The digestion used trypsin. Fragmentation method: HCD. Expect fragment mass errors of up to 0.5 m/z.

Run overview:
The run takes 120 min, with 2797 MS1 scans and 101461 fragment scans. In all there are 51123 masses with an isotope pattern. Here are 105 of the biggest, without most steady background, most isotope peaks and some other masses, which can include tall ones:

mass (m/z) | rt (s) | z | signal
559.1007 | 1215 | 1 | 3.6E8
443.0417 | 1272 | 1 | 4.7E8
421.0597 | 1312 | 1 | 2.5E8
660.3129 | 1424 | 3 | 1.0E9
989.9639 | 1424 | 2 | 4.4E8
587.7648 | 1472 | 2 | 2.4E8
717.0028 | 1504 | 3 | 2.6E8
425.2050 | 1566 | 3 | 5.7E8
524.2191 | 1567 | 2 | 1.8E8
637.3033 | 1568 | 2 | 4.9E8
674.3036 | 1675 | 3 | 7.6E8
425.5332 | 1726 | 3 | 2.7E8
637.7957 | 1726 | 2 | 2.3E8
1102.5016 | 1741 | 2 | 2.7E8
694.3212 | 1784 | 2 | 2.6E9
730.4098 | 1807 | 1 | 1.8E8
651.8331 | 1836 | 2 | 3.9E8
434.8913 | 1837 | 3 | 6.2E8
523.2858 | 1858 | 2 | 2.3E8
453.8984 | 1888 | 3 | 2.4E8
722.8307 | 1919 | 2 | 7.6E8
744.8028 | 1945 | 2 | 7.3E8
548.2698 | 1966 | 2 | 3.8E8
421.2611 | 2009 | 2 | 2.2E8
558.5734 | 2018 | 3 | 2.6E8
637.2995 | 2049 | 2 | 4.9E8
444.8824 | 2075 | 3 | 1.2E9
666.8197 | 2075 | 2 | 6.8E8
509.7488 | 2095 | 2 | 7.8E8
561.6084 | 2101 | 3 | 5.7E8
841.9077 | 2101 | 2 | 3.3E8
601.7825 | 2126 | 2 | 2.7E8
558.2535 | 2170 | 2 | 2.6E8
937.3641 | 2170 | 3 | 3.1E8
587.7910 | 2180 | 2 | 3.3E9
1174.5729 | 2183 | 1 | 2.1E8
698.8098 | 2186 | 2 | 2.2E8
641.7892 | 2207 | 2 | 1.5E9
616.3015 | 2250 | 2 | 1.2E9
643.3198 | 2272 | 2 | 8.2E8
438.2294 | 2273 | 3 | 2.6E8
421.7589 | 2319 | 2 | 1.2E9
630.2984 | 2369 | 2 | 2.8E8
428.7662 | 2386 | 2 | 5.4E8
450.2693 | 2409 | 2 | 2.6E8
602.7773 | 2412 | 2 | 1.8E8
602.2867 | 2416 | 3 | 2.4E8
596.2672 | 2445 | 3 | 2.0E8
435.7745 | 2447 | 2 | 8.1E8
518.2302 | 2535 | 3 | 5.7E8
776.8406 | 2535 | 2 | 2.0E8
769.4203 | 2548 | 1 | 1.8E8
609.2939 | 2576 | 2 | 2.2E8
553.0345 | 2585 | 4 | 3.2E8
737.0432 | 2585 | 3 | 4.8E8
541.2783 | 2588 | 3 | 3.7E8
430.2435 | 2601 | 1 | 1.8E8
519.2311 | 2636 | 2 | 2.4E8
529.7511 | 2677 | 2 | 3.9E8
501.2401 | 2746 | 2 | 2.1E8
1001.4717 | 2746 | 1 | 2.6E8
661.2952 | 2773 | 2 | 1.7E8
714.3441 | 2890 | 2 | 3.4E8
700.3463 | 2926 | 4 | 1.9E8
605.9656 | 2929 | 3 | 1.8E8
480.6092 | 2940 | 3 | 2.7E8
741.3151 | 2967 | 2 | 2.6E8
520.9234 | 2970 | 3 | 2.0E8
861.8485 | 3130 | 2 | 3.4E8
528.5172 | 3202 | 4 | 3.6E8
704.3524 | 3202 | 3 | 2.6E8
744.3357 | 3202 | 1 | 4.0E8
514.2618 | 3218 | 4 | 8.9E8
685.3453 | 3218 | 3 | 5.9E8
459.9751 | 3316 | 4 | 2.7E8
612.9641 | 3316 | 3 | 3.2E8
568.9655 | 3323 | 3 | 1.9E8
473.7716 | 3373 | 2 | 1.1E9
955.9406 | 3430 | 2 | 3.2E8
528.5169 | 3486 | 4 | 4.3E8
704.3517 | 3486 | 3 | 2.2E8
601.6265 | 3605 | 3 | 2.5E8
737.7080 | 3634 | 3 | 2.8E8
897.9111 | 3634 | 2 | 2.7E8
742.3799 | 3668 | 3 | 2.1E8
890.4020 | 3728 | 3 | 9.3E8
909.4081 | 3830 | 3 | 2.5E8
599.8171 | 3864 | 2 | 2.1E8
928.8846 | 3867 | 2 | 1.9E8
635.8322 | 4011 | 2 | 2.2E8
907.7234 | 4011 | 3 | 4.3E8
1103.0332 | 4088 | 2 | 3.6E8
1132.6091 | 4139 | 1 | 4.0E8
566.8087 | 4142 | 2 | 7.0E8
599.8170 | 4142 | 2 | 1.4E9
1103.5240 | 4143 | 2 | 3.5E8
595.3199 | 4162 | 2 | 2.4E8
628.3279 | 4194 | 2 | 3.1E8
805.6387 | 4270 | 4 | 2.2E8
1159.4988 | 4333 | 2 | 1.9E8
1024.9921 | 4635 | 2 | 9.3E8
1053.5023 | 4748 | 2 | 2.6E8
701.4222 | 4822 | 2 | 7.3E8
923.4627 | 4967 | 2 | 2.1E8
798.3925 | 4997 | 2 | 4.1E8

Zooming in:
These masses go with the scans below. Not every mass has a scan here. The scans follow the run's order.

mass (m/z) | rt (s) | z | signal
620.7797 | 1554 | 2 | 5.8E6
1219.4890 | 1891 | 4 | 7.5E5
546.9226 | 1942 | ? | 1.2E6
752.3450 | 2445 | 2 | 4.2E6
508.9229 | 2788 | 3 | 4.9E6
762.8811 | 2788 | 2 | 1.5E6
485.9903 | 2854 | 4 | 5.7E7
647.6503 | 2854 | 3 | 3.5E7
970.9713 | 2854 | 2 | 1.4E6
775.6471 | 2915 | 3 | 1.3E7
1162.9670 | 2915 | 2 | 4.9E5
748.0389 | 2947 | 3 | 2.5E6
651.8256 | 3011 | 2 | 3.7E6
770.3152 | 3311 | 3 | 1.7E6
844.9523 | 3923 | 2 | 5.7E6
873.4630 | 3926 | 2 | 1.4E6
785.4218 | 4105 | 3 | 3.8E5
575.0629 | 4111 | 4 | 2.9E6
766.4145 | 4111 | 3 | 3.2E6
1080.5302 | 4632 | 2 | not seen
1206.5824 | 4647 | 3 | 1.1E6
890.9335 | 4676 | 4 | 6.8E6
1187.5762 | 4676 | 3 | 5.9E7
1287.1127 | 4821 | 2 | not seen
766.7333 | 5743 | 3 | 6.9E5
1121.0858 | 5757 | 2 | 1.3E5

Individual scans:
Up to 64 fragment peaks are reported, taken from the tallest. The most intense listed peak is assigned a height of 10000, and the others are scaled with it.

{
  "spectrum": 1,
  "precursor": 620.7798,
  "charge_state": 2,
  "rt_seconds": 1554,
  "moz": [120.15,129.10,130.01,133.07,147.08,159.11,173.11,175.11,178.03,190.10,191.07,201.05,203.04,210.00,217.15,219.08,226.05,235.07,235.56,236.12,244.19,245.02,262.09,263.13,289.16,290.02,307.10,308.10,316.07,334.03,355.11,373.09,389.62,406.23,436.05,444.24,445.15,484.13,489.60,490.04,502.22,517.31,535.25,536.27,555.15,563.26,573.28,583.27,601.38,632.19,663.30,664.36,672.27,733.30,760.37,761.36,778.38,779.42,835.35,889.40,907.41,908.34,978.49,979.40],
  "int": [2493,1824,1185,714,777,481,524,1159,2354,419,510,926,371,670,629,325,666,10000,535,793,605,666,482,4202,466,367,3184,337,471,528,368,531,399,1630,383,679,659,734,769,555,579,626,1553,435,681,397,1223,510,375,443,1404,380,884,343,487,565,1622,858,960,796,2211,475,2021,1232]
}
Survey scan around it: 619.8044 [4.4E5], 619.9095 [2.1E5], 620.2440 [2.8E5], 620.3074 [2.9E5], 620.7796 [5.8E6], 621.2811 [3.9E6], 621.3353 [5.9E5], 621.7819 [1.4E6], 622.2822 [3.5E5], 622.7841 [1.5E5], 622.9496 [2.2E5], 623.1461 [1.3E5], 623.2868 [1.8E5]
Ion assignments: 147.08 is y1 +K, 307.10 is y2 +C[+57.0215], 406.23 is y3 +V, 535.25 is y4 +E, 663.30 is y5 +K, 778.38 is y6 +D, 907.41 is y7 +E, 978.49 is y8 +A, 563.26 is y9^2 +F, 263.13 is b2 +DF, 835.35 is b7, 129.10 is y1-H2O, 289.16 is y2-H2O, 517.31 is y4-H2O, 760.37 is y6-H2O, 761.36 is y6-NH3, 889.40 is y7-H2O, 245.02 is b2-H2O, 316.07 is b3-H2O, 235.07 is a2, 120.15 is immonium F, 536.27 is y4+i, 664.36 is y5+i, 779.42 is y6+i, 908.34 is y7+i, 979.40 is y8+i
Best candidate: DFAEDKEVC[+57.0215]K (confidence 0.99)

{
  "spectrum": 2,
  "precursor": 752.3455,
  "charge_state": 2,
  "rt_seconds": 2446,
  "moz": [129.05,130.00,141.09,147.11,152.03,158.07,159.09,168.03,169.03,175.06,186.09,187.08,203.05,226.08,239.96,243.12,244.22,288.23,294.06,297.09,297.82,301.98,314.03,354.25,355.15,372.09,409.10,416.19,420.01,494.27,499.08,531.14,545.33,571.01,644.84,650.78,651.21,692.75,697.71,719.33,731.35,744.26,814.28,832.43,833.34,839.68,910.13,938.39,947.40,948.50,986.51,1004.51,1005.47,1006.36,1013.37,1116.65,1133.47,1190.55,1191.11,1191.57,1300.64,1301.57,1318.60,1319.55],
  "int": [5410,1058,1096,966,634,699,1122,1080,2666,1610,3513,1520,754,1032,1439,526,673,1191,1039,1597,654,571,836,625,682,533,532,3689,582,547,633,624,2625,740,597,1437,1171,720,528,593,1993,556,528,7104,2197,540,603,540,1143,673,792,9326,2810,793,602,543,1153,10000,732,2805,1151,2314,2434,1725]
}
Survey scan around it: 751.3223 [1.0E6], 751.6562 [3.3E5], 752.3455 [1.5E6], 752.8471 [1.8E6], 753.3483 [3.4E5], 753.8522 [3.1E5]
Ion assignments: 175.06 is y1 +R, 288.23 is y2 +L, 416.19 is y3 +Q, 545.33 is y4 +E, 731.35 is y5 +W, 832.43 is y6 +T, 947.40 is y7 +D, 1004.51 is y8 +G, 1133.47 is y9 +E, 1190.55 is y10 +G, 1318.60 is y11 +Q, 186.09 is b2 +GQ, 314.03 is b3 +Q, 986.51 is y8-H2O, 1300.64 is y11-H2O, 650.78 is y11-H2O^2, 168.03 is b2-H2O, 169.03 is b2-NH3, 297.09 is b3-NH3, 354.25 is b4-NH3, 1301.57 is y11-NH3 or a12, 159.09 is immonium W, 833.34 is y6+i, 948.50 is y7+i, 1005.47 is y8+i, 1319.55 is y11+i
Best candidate: GQQGEGDTWEQLR (confidence 0.99)

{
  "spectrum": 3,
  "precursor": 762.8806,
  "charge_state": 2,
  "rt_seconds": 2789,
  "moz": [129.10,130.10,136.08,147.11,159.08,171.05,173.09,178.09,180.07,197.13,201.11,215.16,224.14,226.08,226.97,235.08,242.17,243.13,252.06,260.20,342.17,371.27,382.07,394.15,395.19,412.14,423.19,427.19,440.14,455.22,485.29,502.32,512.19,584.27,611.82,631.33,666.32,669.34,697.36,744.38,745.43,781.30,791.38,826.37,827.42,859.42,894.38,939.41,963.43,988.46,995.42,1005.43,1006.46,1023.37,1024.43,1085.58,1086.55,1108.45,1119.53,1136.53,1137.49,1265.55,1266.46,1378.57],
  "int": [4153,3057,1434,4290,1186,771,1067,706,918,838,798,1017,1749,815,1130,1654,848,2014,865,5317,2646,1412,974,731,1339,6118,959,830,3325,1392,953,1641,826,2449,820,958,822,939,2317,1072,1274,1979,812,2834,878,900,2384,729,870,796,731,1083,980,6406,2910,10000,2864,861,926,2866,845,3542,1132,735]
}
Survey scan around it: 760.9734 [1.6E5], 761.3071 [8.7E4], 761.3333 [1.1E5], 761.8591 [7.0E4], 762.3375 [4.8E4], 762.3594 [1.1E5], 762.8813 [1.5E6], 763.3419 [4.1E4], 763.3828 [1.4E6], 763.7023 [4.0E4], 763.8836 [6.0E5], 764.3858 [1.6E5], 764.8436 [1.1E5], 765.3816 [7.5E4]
Ion assignments: 147.11 is y1 +K, 260.20 is y2 +L, 502.32 is y4 +LE, 631.33 is y5 +E, 744.38 is y6 +L, 859.42 is y7 +D, 988.46 is y8 +E, 1085.58 is y9 +P, 611.82 is y10^2 +H, 440.14 is b4, 666.32 is b6 +PE, 781.30 is b7 +D, 894.38 is b8 +L, 1023.37 is b9 +E, 512.19 is b9^2, 1136.53 is b10 +L, 1265.55 is b11 +E, 1378.57 is b12 +L, 129.10 is y1-H2O, 242.17 is y2-H2O, 243.13 is y2-NH3, 371.27 is y3-H2O, 485.29 is y4-NH3, 171.05 is b2-H2O, 423.19 is b4-NH3, 1005.43 is b9-H2O, 1119.53 is b10-NH3, 412.14 is a4, 995.42 is a9, 1024.43 is b9+i, 1086.55 is y9+i, 1137.49 is b10+i, 1266.46 is b11+i
Best candidate: STNHPEDLELELK (confidence 0.99)

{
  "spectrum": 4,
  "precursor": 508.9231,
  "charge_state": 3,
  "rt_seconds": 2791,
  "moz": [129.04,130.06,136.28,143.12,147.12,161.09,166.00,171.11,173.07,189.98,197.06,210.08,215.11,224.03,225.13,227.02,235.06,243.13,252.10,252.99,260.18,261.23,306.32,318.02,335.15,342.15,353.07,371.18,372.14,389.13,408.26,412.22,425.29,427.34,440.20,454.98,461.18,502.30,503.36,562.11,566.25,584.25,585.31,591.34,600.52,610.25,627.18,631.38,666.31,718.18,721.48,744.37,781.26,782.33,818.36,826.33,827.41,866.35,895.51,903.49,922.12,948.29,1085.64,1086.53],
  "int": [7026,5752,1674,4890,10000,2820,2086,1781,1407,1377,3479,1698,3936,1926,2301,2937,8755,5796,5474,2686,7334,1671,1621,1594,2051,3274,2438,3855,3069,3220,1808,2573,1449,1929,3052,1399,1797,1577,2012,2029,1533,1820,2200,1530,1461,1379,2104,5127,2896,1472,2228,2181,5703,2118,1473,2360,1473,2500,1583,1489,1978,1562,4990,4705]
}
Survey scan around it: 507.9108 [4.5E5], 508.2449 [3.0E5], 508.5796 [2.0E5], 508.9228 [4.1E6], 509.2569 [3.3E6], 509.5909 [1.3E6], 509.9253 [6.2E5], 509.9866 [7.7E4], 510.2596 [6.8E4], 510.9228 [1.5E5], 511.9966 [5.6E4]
The same neutral mass as scan 3, at another charge and at about the same time. Shared peaks include scan 3's b6, b7, y1, y2, y4, y5, y6 and y9.
Ion assignments: 147.12 is y1 +K, 260.18 is y2 +L, 389.13 is y3 +E, 502.30 is y4 +L, 631.38 is y5 +E, 744.37 is y6 +L, 1085.64 is y9 +PED, 440.20 is b4, 666.31 is b6 +PE, 781.26 is b7 +D, 129.04 is y1-H2O, 243.13 is y2-NH3, 171.11 is b2-H2O, 161.09 is a2, 412.22 is a4, 782.33 is b7+i
Best candidate: STNHPEDLELELK (confidence 0.99)

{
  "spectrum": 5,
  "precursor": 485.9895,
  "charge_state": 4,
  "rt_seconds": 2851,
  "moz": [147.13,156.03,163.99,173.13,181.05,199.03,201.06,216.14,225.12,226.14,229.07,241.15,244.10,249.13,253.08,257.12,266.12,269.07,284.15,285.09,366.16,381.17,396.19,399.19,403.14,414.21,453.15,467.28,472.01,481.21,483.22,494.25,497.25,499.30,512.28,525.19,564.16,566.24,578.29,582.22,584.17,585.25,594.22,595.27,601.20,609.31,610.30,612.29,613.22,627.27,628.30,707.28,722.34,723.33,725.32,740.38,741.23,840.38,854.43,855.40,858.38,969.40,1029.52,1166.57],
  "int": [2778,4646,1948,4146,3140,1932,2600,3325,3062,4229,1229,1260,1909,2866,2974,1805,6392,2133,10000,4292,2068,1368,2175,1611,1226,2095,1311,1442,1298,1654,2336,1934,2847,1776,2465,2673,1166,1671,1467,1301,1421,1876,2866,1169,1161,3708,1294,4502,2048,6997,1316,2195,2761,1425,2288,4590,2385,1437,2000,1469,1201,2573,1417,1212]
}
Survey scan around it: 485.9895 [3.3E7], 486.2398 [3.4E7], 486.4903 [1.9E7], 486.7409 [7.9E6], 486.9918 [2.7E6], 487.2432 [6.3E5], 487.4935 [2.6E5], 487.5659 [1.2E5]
Ion assignments: 147.13 is y1 +K, 284.15 is y2 +H, 399.19 is y3 +D, 512.28 is y4 +L, 627.27 is y5 +D, 740.38 is y6 +L, 725.32 is y12^2, 216.14 is b2 +SQ, 173.13 is b3^2 +E, 266.12 is y2-H2O, 381.17 is y3-H2O, 494.25 is y4-H2O, 609.31 is y5-H2O, 722.34 is y6-H2O, 199.03 is b2-NH3, 601.20 is b10^2 or a5, 628.30 is y5+i, 741.23 is y6+i
Best candidate: SQEFHSLEDKLDLDHK (confidence 0.99)

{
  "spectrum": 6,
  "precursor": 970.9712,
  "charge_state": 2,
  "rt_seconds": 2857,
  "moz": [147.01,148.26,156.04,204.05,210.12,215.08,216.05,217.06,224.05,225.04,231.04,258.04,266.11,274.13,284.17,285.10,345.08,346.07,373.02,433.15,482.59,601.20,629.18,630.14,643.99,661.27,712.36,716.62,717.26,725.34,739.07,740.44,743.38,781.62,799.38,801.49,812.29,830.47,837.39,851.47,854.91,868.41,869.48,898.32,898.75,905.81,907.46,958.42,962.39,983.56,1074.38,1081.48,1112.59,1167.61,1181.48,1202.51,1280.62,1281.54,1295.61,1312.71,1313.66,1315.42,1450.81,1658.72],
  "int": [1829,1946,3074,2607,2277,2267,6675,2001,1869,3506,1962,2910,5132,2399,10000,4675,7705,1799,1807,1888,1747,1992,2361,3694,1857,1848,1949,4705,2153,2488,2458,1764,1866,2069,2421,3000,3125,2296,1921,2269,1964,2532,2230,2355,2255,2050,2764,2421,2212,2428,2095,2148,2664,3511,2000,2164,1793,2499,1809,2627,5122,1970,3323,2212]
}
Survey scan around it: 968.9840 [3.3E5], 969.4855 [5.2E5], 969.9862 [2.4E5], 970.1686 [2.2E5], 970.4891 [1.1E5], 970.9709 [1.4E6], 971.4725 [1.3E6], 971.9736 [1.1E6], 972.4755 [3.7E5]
The same neutral mass as scan 5, in a different charge state and at about the same time. The peaks in common include scan 5's b2, y1, y2, y6 and y12^2.
Ion assignments: 147.01 is y1 +K, 284.17 is y2 +H, 740.44 is y6, 868.41 is y7 +K, 983.56 is y8 +D, 1112.59 is y9 +E, 1312.71 is y11 +SL, 725.34 is y12^2 +H, 799.38 is y13^2 +F, 216.05 is b2 +SQ, 345.08 is b3 +E, 629.18 is b5 +FH, 958.42 is b8 +SLE, 266.11 is y2-H2O, 851.47 is y7-NH3, 716.62 is y12-H2O^2, 812.29 is b7-NH3, 801.49 is a7, 601.20 is a5 or b10^2
Best candidate: SQEFHSLEDKLDLDHK (confidence 0.99)

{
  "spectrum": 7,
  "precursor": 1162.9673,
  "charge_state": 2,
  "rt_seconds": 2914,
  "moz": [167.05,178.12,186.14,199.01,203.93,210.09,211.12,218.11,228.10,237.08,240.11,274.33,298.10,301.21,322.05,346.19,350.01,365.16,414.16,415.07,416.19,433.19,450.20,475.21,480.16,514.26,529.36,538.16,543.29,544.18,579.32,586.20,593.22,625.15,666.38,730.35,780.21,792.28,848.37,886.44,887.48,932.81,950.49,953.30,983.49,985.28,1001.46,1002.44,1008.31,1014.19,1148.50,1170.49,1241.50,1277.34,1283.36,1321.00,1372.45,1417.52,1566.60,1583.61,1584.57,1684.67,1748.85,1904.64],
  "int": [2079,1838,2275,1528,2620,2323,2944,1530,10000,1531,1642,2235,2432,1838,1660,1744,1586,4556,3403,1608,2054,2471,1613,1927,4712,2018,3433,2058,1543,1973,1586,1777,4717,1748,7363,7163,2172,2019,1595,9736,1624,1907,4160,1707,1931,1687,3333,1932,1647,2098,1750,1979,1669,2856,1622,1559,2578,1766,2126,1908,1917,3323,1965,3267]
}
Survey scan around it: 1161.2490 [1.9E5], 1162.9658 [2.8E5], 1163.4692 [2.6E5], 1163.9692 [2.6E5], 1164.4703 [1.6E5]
Ion assignments: 218.11 is y2 +AK, 365.16 is y3 +M[+15.9949], 480.16 is y4 +D, 593.22 is y5 +L, 730.35 is y6 +H, 950.49 is y8 +GY, 1372.45 is y11 +C[+57.0215]FD, 228.10 is b2 +VQ, 414.16 is b4 +EG, 953.30 is b8, 210.09 is b2-H2O, 211.12 is b2-NH3
Best candidate: VQEGYTC[+57.0215]DC[+57.0215]FDGYHLDM[+15.9949]AK (confidence 0.99)

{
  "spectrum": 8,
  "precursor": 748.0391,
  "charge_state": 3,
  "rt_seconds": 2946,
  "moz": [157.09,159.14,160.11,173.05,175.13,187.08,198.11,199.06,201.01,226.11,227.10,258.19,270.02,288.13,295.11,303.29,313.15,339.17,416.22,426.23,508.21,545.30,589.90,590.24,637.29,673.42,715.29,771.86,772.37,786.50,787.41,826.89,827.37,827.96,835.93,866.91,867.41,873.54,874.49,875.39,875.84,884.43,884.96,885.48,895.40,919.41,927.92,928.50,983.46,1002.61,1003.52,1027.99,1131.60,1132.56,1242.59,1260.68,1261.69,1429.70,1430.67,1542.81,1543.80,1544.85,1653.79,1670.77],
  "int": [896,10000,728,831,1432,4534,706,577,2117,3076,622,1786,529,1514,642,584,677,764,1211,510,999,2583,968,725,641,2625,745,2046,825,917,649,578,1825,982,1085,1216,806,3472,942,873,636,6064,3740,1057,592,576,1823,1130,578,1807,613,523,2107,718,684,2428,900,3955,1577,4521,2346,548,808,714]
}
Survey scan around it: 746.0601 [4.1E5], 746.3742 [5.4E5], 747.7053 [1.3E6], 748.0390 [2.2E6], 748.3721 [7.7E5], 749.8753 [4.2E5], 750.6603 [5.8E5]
Ion assignments: 175.13 is y1 +R, 673.42 is y5, 1429.70 is y11, 715.29 is y11^2, 772.37 is y12^2 +N, 159.14 is b2 +GT, 884.43 is b8, 157.09 is y1-H2O, 258.19 is y2-H2O, 884.96 is y14-H2O^2, 867.41 is b8-NH3, 1430.67 is y11+i
Best candidate: GTHC[+57.0215]SRNAYM[+15.9949]LVYRLQTR (confidence 0.15); or HPAWPQKSVWH[+57.0215]GSDPSGRR (confidence 0.10); or HPAWPQK[+57.0215]SVWHGSDPSGRR (confidence 0.05)

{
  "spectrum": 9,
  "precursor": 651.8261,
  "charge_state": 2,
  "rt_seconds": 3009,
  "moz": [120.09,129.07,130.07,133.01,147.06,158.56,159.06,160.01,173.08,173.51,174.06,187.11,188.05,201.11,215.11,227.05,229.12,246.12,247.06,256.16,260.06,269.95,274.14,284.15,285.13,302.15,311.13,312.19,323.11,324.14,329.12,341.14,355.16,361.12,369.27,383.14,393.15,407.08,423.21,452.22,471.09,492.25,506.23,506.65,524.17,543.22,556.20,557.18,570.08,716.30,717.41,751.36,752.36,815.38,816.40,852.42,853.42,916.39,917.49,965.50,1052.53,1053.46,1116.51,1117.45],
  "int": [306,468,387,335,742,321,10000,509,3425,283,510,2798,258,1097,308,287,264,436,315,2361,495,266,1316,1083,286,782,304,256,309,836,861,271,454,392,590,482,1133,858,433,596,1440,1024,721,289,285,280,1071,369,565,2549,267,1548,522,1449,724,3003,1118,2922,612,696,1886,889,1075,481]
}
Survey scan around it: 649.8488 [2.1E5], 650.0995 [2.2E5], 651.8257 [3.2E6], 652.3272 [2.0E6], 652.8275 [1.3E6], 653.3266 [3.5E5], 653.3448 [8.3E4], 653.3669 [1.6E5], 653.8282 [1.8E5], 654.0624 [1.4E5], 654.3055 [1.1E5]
Ion assignments: 147.06 is y1 +K, 393.15 is y3 +M[+15.9949]V, 556.20 is y4 +Y, 716.30 is y5 +C[+57.0215], 815.38 is y6 +V, 916.39 is y7 +T, 1116.51 is y9 +SL, 187.11 is b2 +SV, 274.14 is b3 +S, 129.07 is y1-H2O, 229.12 is y2-NH3, 256.16 is b3-H2O, 369.27 is b4-H2O, 159.06 is a2, 557.18 is y4+i, 717.41 is y5+i, 816.40 is y6+i, 917.49 is y7+i, 1117.45 is y9+i
Best candidate: SVSLTVC[+57.0215]YM[+15.9949]VK (confidence 0.99)

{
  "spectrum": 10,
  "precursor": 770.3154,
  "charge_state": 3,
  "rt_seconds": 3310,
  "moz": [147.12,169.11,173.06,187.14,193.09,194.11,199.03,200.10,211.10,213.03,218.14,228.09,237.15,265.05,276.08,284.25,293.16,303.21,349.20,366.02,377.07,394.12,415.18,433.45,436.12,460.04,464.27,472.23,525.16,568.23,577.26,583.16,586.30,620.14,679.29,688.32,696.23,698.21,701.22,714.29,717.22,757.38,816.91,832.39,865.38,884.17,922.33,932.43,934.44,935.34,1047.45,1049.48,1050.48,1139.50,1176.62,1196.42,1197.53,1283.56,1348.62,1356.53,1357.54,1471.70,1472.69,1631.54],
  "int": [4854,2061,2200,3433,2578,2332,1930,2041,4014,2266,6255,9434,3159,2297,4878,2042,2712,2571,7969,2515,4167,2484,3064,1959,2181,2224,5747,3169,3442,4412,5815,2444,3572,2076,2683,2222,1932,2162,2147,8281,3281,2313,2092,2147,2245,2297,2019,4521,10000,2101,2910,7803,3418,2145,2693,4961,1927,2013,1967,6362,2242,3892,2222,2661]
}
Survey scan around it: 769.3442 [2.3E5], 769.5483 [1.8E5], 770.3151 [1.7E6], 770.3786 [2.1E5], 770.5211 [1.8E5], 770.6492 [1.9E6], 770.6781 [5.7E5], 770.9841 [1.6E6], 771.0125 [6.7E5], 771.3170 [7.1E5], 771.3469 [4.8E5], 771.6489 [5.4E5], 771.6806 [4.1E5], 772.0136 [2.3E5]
Against scan 7, the neutral mass is about 16.00 Da lighter. Shared peaks include that scan's b2 and y2. Shifted by that mass: that scan's y3 to 349.20, y4 to 464.27, y6 to 714.29, y8 to 934.44, y11 to 1356.53.
Ion assignments: 147.12 is y1 +K, 218.14 is y2 +A, 349.20 is y3 +M, 464.27 is y4 +D, 714.29 is y6 +HL, 934.44 is y8 +GY, 1049.48 is y9 +D, 525.16 is y9^2, 1196.42 is y10 +F, 1356.53 is y11 +C[+57.0215], 1471.70 is y12 +D, 1631.54 is y13 +C[+57.0215], 228.09 is b2 +VQ, 688.32 is b11^2, 717.22 is b12^2 +G, 211.10 is b2-NH3, 200.10 is a2 or y2-H2O, 577.26 is y5 or b5, 1050.48 is y9+i, 1197.53 is y10+i, 1357.54 is y11+i, 1472.69 is y12+i
Best candidate: VQEGYTC[+57.0215]DC[+57.0215]FDGYHLDMAK (confidence 0.99)

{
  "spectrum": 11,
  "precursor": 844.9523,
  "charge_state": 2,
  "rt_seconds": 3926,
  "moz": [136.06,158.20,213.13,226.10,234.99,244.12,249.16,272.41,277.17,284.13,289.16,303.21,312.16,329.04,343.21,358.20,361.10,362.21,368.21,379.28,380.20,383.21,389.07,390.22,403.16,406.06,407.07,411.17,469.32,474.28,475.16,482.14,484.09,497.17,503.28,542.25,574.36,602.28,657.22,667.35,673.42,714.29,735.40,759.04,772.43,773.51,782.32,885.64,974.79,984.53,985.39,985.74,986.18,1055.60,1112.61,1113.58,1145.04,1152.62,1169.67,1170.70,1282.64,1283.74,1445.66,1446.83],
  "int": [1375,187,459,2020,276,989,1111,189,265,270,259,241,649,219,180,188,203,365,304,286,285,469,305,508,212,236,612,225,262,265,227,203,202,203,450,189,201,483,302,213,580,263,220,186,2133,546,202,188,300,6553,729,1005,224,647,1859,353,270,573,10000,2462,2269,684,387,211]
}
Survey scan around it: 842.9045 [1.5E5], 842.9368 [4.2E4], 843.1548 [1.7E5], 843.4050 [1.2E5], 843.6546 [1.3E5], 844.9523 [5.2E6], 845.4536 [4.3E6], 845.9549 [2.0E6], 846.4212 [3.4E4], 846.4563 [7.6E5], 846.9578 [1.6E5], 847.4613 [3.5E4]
Ion assignments: 289.16 is y3 +GGR, 390.22 is y4 +T, 503.28 is y5 +L, 602.28 is y6 +V, 673.42 is y7 +A, 772.43 is y8 +V, 984.53 is y10 +PD, 1055.60 is y11 +A, 1112.61 is y12 +G, 1169.67 is y13 +G, 1282.64 is y14 +I, 244.12 is b3 +GSV, 407.07 is b4 +Y, 1152.62 is y13-NH3, 226.10 is b3-H2O, 379.28 is a4, 136.06 is immonium Y, 773.51 is y8+i, 985.39 is y10+i, 1113.58 is y12+i, 1170.70 is y13+i, 1283.74 is y14+i
Best candidate: GSVYIGGAPDVAVLTGGR (confidence 0.99)

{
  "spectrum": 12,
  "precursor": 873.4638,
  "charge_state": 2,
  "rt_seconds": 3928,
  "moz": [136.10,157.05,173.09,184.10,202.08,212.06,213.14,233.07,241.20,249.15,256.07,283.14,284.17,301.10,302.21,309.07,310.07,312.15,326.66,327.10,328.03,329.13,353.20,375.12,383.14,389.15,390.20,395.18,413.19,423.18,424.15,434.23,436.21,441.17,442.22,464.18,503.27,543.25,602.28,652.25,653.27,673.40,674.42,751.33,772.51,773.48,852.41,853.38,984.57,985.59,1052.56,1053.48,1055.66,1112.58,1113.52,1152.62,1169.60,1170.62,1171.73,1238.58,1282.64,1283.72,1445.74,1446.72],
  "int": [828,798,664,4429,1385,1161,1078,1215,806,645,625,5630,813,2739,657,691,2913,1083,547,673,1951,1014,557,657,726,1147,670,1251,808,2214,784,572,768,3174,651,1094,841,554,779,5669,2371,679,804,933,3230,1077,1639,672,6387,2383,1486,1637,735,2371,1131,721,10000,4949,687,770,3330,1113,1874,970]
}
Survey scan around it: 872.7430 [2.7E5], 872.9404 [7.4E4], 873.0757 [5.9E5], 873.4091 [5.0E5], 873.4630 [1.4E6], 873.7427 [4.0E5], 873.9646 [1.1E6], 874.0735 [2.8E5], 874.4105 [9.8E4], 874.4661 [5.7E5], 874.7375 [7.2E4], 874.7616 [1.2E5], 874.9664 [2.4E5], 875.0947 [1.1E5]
Compared with scan 11, this peptide measures about 57.02 Da heavier. The peaks in common include that scan's y5, y6, y8, y10, y11, y12, y13 and y14. Moved by the same mass: scan 11's b3 to 301.10, b4 to 464.18.
Ion assignments: 390.20 is y4, 503.27 is y5 +L, 602.28 is y6 +V, 772.51 is y8 +VA, 984.57 is y10 +PD, 1055.66 is y11 +A, 1112.58 is y12 +G, 1169.60 is y13 +G, 1282.64 is y14 +I, 1445.74 is y15 +Y, 202.08 is b2 +[+57.0215]-GS, 301.10 is b3 +V, 464.18 is b4 +Y, 157.05 is y1-H2O, 1152.62 is y13-NH3, 184.10 is b2-H2O, 283.14 is b3-H2O, 436.21 is a4, 136.10 is immonium Y, 773.48 is y8+i, 985.59 is y10+i, 1113.52 is y12+i, 1170.62 is y13+i, 1283.72 is y14+i, 1446.72 is y15+i
Best candidate: [+57.0215]-GSVYIGGAPDVAVLTGGR (confidence 0.70)

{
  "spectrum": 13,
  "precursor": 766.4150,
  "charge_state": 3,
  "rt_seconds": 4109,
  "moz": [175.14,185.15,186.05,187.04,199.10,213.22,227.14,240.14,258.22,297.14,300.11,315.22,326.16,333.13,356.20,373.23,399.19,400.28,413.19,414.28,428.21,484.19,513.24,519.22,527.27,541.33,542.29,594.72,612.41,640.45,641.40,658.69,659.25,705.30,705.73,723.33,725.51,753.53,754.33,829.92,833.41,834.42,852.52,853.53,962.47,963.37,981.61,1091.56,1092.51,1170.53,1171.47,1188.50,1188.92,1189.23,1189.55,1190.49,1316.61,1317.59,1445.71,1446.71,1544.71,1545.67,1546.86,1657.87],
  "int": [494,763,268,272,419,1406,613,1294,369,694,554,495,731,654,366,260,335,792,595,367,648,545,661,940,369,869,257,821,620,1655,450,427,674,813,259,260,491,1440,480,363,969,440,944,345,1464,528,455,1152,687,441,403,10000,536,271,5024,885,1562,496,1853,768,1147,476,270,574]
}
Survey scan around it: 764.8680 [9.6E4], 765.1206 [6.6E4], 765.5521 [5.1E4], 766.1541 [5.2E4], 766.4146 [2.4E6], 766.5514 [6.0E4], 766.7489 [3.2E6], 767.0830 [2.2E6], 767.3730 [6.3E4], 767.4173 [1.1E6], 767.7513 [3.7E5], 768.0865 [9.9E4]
Ion assignments: 175.14 is y1 +R, 333.13 is y3 +SA, 519.22 is y4 +W, 705.30 is y5 +W, 833.41 is y6 +Q, 962.47 is y7 +E, 1091.56 is y8 +E, 1188.50 is y9 +P, 594.72 is y9^2, 1316.61 is y10 +K, 1445.71 is y11 +E, 723.33 is y11^2, 1544.71 is y12 +V, 1657.87 is y13 +I, 829.92 is y13^2, 428.21 is b4, 541.33 is b5 +L, 640.45 is b6 +V, 753.53 is b7 +I, 852.52 is b8 +V, 981.61 is b9 +E, 1170.53 is y9-H2O, 297.14 is b3-H2O, 400.28 is a4, 612.41 is a6, 725.51 is a7, 542.29 is b5+i, 641.40 is b6+i, 834.42 is y6+i, 853.53 is b8+i, 963.37 is y7+i, 1092.51 is y8+i, 1317.59 is y10+i, 1446.71 is y11+i, 1545.67 is y12+i
Best candidate: KGEILVIVEKPEEQWWSAR (confidence 0.99)

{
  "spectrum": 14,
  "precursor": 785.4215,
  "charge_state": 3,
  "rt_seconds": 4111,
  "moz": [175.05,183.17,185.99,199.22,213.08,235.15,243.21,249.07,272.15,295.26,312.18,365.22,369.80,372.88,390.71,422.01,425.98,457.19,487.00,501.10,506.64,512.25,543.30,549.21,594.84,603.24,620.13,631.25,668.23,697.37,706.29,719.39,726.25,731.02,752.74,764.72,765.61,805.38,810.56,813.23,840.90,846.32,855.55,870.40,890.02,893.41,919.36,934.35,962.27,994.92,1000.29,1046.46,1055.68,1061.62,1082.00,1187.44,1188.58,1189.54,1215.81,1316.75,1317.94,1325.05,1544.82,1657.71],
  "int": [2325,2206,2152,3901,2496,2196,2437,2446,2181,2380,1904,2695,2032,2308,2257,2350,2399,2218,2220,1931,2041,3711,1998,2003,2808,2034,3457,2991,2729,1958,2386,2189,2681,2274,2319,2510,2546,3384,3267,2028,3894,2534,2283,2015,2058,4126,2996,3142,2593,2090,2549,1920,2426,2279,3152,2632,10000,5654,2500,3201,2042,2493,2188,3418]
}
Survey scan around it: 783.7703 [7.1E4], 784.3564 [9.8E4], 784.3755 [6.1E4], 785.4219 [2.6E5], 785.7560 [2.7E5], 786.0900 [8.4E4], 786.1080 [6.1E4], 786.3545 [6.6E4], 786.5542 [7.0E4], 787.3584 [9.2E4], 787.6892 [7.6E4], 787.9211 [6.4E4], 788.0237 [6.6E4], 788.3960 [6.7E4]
Ion assignments: none made
Best candidate: unknown

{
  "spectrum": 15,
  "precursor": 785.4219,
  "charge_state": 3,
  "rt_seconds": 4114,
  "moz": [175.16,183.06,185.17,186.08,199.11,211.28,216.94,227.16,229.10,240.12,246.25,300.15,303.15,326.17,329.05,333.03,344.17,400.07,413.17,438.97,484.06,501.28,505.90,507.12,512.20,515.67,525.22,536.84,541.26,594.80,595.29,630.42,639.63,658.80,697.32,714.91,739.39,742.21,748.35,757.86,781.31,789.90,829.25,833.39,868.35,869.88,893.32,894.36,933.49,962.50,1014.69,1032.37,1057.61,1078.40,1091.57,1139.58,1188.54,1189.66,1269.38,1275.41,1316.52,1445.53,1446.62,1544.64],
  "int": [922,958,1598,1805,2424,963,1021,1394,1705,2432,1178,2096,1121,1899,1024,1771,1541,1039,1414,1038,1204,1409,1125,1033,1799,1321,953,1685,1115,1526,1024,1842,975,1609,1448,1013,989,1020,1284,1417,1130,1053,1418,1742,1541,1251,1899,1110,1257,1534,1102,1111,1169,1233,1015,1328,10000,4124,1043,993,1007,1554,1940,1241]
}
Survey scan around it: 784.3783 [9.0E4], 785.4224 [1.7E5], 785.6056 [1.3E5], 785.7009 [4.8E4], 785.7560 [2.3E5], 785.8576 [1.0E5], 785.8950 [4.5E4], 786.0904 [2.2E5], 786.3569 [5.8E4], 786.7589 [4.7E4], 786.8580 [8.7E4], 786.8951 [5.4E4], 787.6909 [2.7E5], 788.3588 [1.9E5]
Ion assignments: 175.16 is y1 +R, 246.25 is y2 +A, 333.03 is y3 +S, 833.39 is y6 +QWW, 962.50 is y7 +E, 1091.57 is y8 +E, 1188.54 is y9 +P, 594.80 is y9^2, 1316.52 is y10 +K, 658.80 is y10^2, 1445.53 is y11 +E, 1544.64 is y12 +V, 515.67 is y12^3, 829.25 is y13^2 +I, 186.08 is b1 +[+57.0215]-K, 697.32 is b6, 229.10 is y2-NH3, 501.28 is y4-H2O, 344.17 is a3, 1189.66 is y9+i
Best candidate: [+57.0215]-KGEILVIVEKPEEQWWSAR (confidence 0.40); or K[+57.0215]GEILVIVEKPEEQWWSAR (confidence 0.20); or KGE[+57.0215]ILVIVEKPEEQWWSAR (confidence 0.05)
Too few site-determining ions to place the modification firmly.

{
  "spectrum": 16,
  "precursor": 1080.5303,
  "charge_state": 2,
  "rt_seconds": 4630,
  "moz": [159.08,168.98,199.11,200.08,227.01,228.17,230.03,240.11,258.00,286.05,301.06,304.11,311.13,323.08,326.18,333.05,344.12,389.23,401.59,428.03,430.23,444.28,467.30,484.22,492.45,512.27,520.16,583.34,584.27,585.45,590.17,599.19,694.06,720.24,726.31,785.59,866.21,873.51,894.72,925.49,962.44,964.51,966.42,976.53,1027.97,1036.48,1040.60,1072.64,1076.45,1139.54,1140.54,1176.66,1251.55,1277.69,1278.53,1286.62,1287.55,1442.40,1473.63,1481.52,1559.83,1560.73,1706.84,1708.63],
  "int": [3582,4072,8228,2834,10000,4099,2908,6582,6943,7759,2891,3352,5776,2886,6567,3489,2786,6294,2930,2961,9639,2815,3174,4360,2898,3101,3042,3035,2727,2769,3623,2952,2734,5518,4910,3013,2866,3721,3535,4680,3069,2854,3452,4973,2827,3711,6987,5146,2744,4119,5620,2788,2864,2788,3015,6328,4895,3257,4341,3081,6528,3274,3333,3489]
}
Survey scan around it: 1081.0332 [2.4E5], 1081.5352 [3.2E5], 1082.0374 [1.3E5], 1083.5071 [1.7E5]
Ion assignments: 484.22 is y4, 583.34 is y5 +V, 925.49 is y8 +NVE, 1040.60 is y9 +D, 1139.54 is y10 +V, 1286.62 is y11 +F, 1559.83 is y13 +SW, 1706.84 is y14 +F, 227.01 is b2 +PE, 326.18 is b3 +V, 199.11 is a2, 159.08 is immonium W, 1287.55 is y11+i, 1560.73 is y13+i
Best candidate: PEVQFSWFVDNVEVHTAR (confidence 0.99)

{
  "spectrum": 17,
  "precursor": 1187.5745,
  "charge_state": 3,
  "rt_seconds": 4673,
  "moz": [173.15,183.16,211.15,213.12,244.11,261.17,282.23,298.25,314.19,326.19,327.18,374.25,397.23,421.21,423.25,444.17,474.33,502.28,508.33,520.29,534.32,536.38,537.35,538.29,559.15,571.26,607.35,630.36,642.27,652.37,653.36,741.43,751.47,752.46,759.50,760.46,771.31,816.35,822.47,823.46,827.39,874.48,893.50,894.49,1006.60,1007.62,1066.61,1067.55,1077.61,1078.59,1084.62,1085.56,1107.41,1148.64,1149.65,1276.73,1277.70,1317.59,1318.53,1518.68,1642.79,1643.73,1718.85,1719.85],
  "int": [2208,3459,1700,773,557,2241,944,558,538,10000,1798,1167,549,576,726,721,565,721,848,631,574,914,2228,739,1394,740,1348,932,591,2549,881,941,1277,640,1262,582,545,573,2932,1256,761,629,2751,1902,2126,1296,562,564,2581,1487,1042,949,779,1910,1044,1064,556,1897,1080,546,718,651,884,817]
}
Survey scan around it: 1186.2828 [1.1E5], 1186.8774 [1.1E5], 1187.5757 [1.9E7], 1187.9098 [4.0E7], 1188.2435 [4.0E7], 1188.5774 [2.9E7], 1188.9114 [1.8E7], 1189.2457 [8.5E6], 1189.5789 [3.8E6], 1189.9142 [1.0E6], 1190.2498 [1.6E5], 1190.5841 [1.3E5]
Ion assignments: 261.17 is y2 +NK, 374.25 is y3 +I, 537.35 is y4 +Y, 652.37 is y5 +D, 326.19 is y5^2, 751.47 is y6 +V, 822.47 is y7 +A, 893.50 is y8 +A, 1006.60 is y9 +L, 1077.61 is y10 +A, 1148.64 is y11 +A, 1276.73 is y12 +Q, 1718.85 is y16, 298.25 is b3 +SIP, 244.11 is y2-NH3, 520.29 is y4-NH3, 183.16 is b2-H2O, 508.33 is b5-H2O, 173.15 is a2, 538.29 is y4+i, 653.36 is y5+i, 752.46 is y6+i, 823.46 is y7+i, 894.49 is y8+i, 1007.62 is y9+i, 1149.65 is y11+i, 1277.70 is y12+i, 1719.85 is y16+i
Best candidate: SIPLDPIAGYKEPAC[+57.0215]DDPDTEQAALAAVDYINK (confidence 0.90)

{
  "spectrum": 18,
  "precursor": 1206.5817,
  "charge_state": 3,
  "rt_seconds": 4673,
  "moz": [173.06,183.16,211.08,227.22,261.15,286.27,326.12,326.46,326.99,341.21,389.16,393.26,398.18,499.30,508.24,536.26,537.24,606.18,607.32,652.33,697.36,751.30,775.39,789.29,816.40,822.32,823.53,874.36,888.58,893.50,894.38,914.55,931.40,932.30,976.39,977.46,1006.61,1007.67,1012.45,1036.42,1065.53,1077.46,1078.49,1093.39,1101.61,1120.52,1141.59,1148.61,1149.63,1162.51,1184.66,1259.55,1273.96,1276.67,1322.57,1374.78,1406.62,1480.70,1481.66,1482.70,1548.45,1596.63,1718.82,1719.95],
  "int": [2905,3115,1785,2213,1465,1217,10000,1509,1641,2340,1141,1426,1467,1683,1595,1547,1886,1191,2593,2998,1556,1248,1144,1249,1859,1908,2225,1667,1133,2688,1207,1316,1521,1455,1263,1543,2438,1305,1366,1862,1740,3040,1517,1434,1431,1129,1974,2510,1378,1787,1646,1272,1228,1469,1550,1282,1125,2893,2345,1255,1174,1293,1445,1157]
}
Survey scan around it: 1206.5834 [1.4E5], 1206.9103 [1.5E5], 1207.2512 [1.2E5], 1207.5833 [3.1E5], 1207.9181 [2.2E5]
Ion assignments: 261.15 is y2 +NK, 537.24 is y4 +YI, 652.33 is y5 +D, 751.30 is y6 +V, 822.32 is y7 +A, 893.50 is y8 +A, 1006.61 is y9 +L, 1077.46 is y10 +A, 1148.61 is y11 +A, 1276.67 is y12 +Q, 888.58 is y16^2, 1406.62 is y25^2, 1259.55 is y12-NH3, 183.16 is b2-H2O, 393.26 is b4-H2O, 508.24 is b5-H2O, 1162.51 is b21-H2O^2, 173.06 is a2, 894.38 is y8+i, 1007.67 is y9+i, 1149.63 is y11+i
Best candidate: SIPLDPIAGYKEPAC[+57.0215]DDPDTE[+57.0215]QAALAAVDYINK (confidence 0.15); or SIPLDPIAGYKEPAC[+57.0215]DDPD[+57.0215]TEQAALAAVDYINK (confidence 0.10)
Too few site-determining ions to place the modification firmly.

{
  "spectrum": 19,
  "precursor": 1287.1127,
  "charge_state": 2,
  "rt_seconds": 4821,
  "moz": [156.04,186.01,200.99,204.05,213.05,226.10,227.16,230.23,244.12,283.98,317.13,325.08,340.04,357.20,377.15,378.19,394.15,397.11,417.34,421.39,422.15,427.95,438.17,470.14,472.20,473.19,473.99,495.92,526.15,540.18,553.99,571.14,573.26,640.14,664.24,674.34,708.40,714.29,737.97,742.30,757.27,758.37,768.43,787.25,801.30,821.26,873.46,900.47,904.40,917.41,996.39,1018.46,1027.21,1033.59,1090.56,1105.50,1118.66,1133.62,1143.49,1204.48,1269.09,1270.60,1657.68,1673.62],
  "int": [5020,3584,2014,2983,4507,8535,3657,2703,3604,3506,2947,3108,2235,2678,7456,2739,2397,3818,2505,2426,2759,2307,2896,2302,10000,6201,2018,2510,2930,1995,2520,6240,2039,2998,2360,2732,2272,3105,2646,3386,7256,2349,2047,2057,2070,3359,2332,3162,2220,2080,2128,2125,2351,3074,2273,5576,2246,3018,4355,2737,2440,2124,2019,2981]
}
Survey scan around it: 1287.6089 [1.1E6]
Ion assignments: 156.04 is y1 +H, 213.05 is y2 +G, 571.14 is y5 +DEN, 757.27 is y7 +SV, 904.40 is y8 +F, 1673.62 is y15, 244.12 is b2 +KD, 470.14 is b4 +PE, 640.14 is b6 +GL, 787.25 is b7 +F, 900.47 is b8 +L, 1143.49 is b10 +QD, 438.17 is y4-H2O, 226.10 is b2-H2O, 758.37 is y7+i
Best candidate: KDPEGLFLQDNIVAEFSVDENGH (confidence 0.99)

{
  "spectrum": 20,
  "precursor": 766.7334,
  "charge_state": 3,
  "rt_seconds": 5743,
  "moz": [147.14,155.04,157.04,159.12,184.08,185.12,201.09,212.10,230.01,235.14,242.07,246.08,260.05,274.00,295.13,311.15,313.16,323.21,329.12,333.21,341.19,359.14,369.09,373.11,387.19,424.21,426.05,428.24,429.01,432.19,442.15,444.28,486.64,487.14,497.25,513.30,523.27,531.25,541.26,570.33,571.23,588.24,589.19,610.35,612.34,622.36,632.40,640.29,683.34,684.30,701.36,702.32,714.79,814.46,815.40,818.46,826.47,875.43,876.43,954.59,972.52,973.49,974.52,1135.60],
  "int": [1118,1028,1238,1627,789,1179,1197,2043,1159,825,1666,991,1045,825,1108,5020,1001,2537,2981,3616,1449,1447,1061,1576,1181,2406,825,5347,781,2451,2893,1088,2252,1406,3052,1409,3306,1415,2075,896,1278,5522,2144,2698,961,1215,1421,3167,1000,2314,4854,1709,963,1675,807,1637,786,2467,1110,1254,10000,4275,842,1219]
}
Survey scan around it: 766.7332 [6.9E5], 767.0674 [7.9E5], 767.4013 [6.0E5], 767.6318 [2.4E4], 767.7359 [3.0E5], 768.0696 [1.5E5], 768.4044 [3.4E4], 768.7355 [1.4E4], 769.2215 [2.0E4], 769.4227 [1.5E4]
Ion assignments: 147.14 is y1 +K, 333.21 is y2 +W, 432.19 is y3 +V, 531.25 is y4 +V, 632.40 is y5 +T, 818.46 is y7 +SV, 875.43 is y8 +G, 972.52 is y9 +P, 1135.60 is y10 +Y, 230.01 is b2 +[+57.0215]-AT, 329.12 is b3 +V, 428.24 is b4 +V, 588.24 is b5 +C[+57.0215], 701.36 is b6 +L, 814.46 is b7 +I, 513.30 is y4-H2O, 212.10 is b2-H2O, 311.15 is b3-H2O, 570.33 is b5-H2O, 683.34 is b6-H2O, 159.12 is immonium W, 589.19 is b5+i, 702.32 is b6+i, 815.40 is b7+i, 876.43 is y8+i, 973.49 is y9+i
Best candidate: [+57.0215]-ATVVC[+57.0215]LISDFYPGSVTVVWK (confidence 0.75)

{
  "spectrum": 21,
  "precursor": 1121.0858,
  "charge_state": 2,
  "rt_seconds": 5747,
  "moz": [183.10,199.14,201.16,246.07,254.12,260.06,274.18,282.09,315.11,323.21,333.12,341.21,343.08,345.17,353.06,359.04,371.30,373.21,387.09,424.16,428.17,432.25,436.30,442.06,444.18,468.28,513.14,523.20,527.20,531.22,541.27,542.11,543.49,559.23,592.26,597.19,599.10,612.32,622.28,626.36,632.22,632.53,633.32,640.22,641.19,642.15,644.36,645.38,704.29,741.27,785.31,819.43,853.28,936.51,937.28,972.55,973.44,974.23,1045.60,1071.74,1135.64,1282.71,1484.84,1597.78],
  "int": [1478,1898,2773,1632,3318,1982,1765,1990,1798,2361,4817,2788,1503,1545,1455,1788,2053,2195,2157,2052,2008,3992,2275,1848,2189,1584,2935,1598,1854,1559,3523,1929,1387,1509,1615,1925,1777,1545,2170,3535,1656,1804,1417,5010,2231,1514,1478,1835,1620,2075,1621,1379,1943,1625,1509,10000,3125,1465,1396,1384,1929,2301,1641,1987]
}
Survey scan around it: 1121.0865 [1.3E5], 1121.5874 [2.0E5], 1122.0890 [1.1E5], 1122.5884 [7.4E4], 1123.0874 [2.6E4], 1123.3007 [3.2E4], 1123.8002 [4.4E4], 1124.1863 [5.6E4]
Ion assignments: 333.12 is y2 +WK, 432.25 is y3 +V, 972.55 is y9, 1135.64 is y10 +Y, 1282.71 is y11 +F, 1484.84 is y13 +SD, 1597.78 is y14 +I, 371.30 is b4, 531.22 is b5 +C[+57.0215], 644.36 is b6 +L, 315.11 is y2-H2O, 254.12 is b3-H2O, 626.36 is b6-H2O, 973.44 is y9+i
Best candidate: ATVVC[+57.0215]LISDFYPGSVTVVWK (confidence 0.99)

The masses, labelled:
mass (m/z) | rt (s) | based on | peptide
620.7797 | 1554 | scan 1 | DFAEDKEVC[+57.0215]K
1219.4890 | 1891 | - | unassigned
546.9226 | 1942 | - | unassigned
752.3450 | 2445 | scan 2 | GQQGEGDTWEQLR
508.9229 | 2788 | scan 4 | STNHPEDLELELK
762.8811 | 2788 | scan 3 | STNHPEDLELELK
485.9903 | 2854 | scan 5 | SQEFHSLEDKLDLDHK
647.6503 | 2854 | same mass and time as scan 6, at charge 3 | SQEFHSLEDKLDLDHK
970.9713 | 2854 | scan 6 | SQEFHSLEDKLDLDHK
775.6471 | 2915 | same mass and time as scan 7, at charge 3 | VQEGYTC[+57.0215]DC[+57.0215]FDGYHLDM[+15.9949]AK
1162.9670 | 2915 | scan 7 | VQEGYTC[+57.0215]DC[+57.0215]FDGYHLDM[+15.9949]AK
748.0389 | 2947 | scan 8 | GTHC[+57.0215]SRNAYM[+15.9949]LVYRLQTR (only a guess)
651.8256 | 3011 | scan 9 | SVSLTVC[+57.0215]YM[+15.9949]VK
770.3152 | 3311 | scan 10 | VQEGYTC[+57.0215]DC[+57.0215]FDGYHLDMAK
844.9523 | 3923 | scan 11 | GSVYIGGAPDVAVLTGGR
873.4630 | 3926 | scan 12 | [+57.0215]-GSVYIGGAPDVAVLTGGR (uncertain)
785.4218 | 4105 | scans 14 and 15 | [+57.0215]-KGEILVIVEKPEEQWWSAR (only a guess)
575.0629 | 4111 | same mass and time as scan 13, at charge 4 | KGEILVIVEKPEEQWWSAR
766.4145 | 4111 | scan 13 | KGEILVIVEKPEEQWWSAR
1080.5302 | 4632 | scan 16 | PEVQFSWFVDNVEVHTAR
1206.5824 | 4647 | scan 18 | SIPLDPIAGYKEPAC[+57.0215]DDPDTE[+57.0215]QAALAAVDYINK (only a guess)
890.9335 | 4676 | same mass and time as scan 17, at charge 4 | SIPLDPIAGYKEPAC[+57.0215]DDPDTEQAALAAVDYINK
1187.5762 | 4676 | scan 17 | SIPLDPIAGYKEPAC[+57.0215]DDPDTEQAALAAVDYINK
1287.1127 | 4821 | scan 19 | KDPEGLFLQDNIVAEFSVDENGH
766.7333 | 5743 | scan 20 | [+57.0215]-ATVVC[+57.0215]LISDFYPGSVTVVWK (uncertain)
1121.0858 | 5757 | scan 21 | ATVVC[+57.0215]LISDFYPGSVTVVWK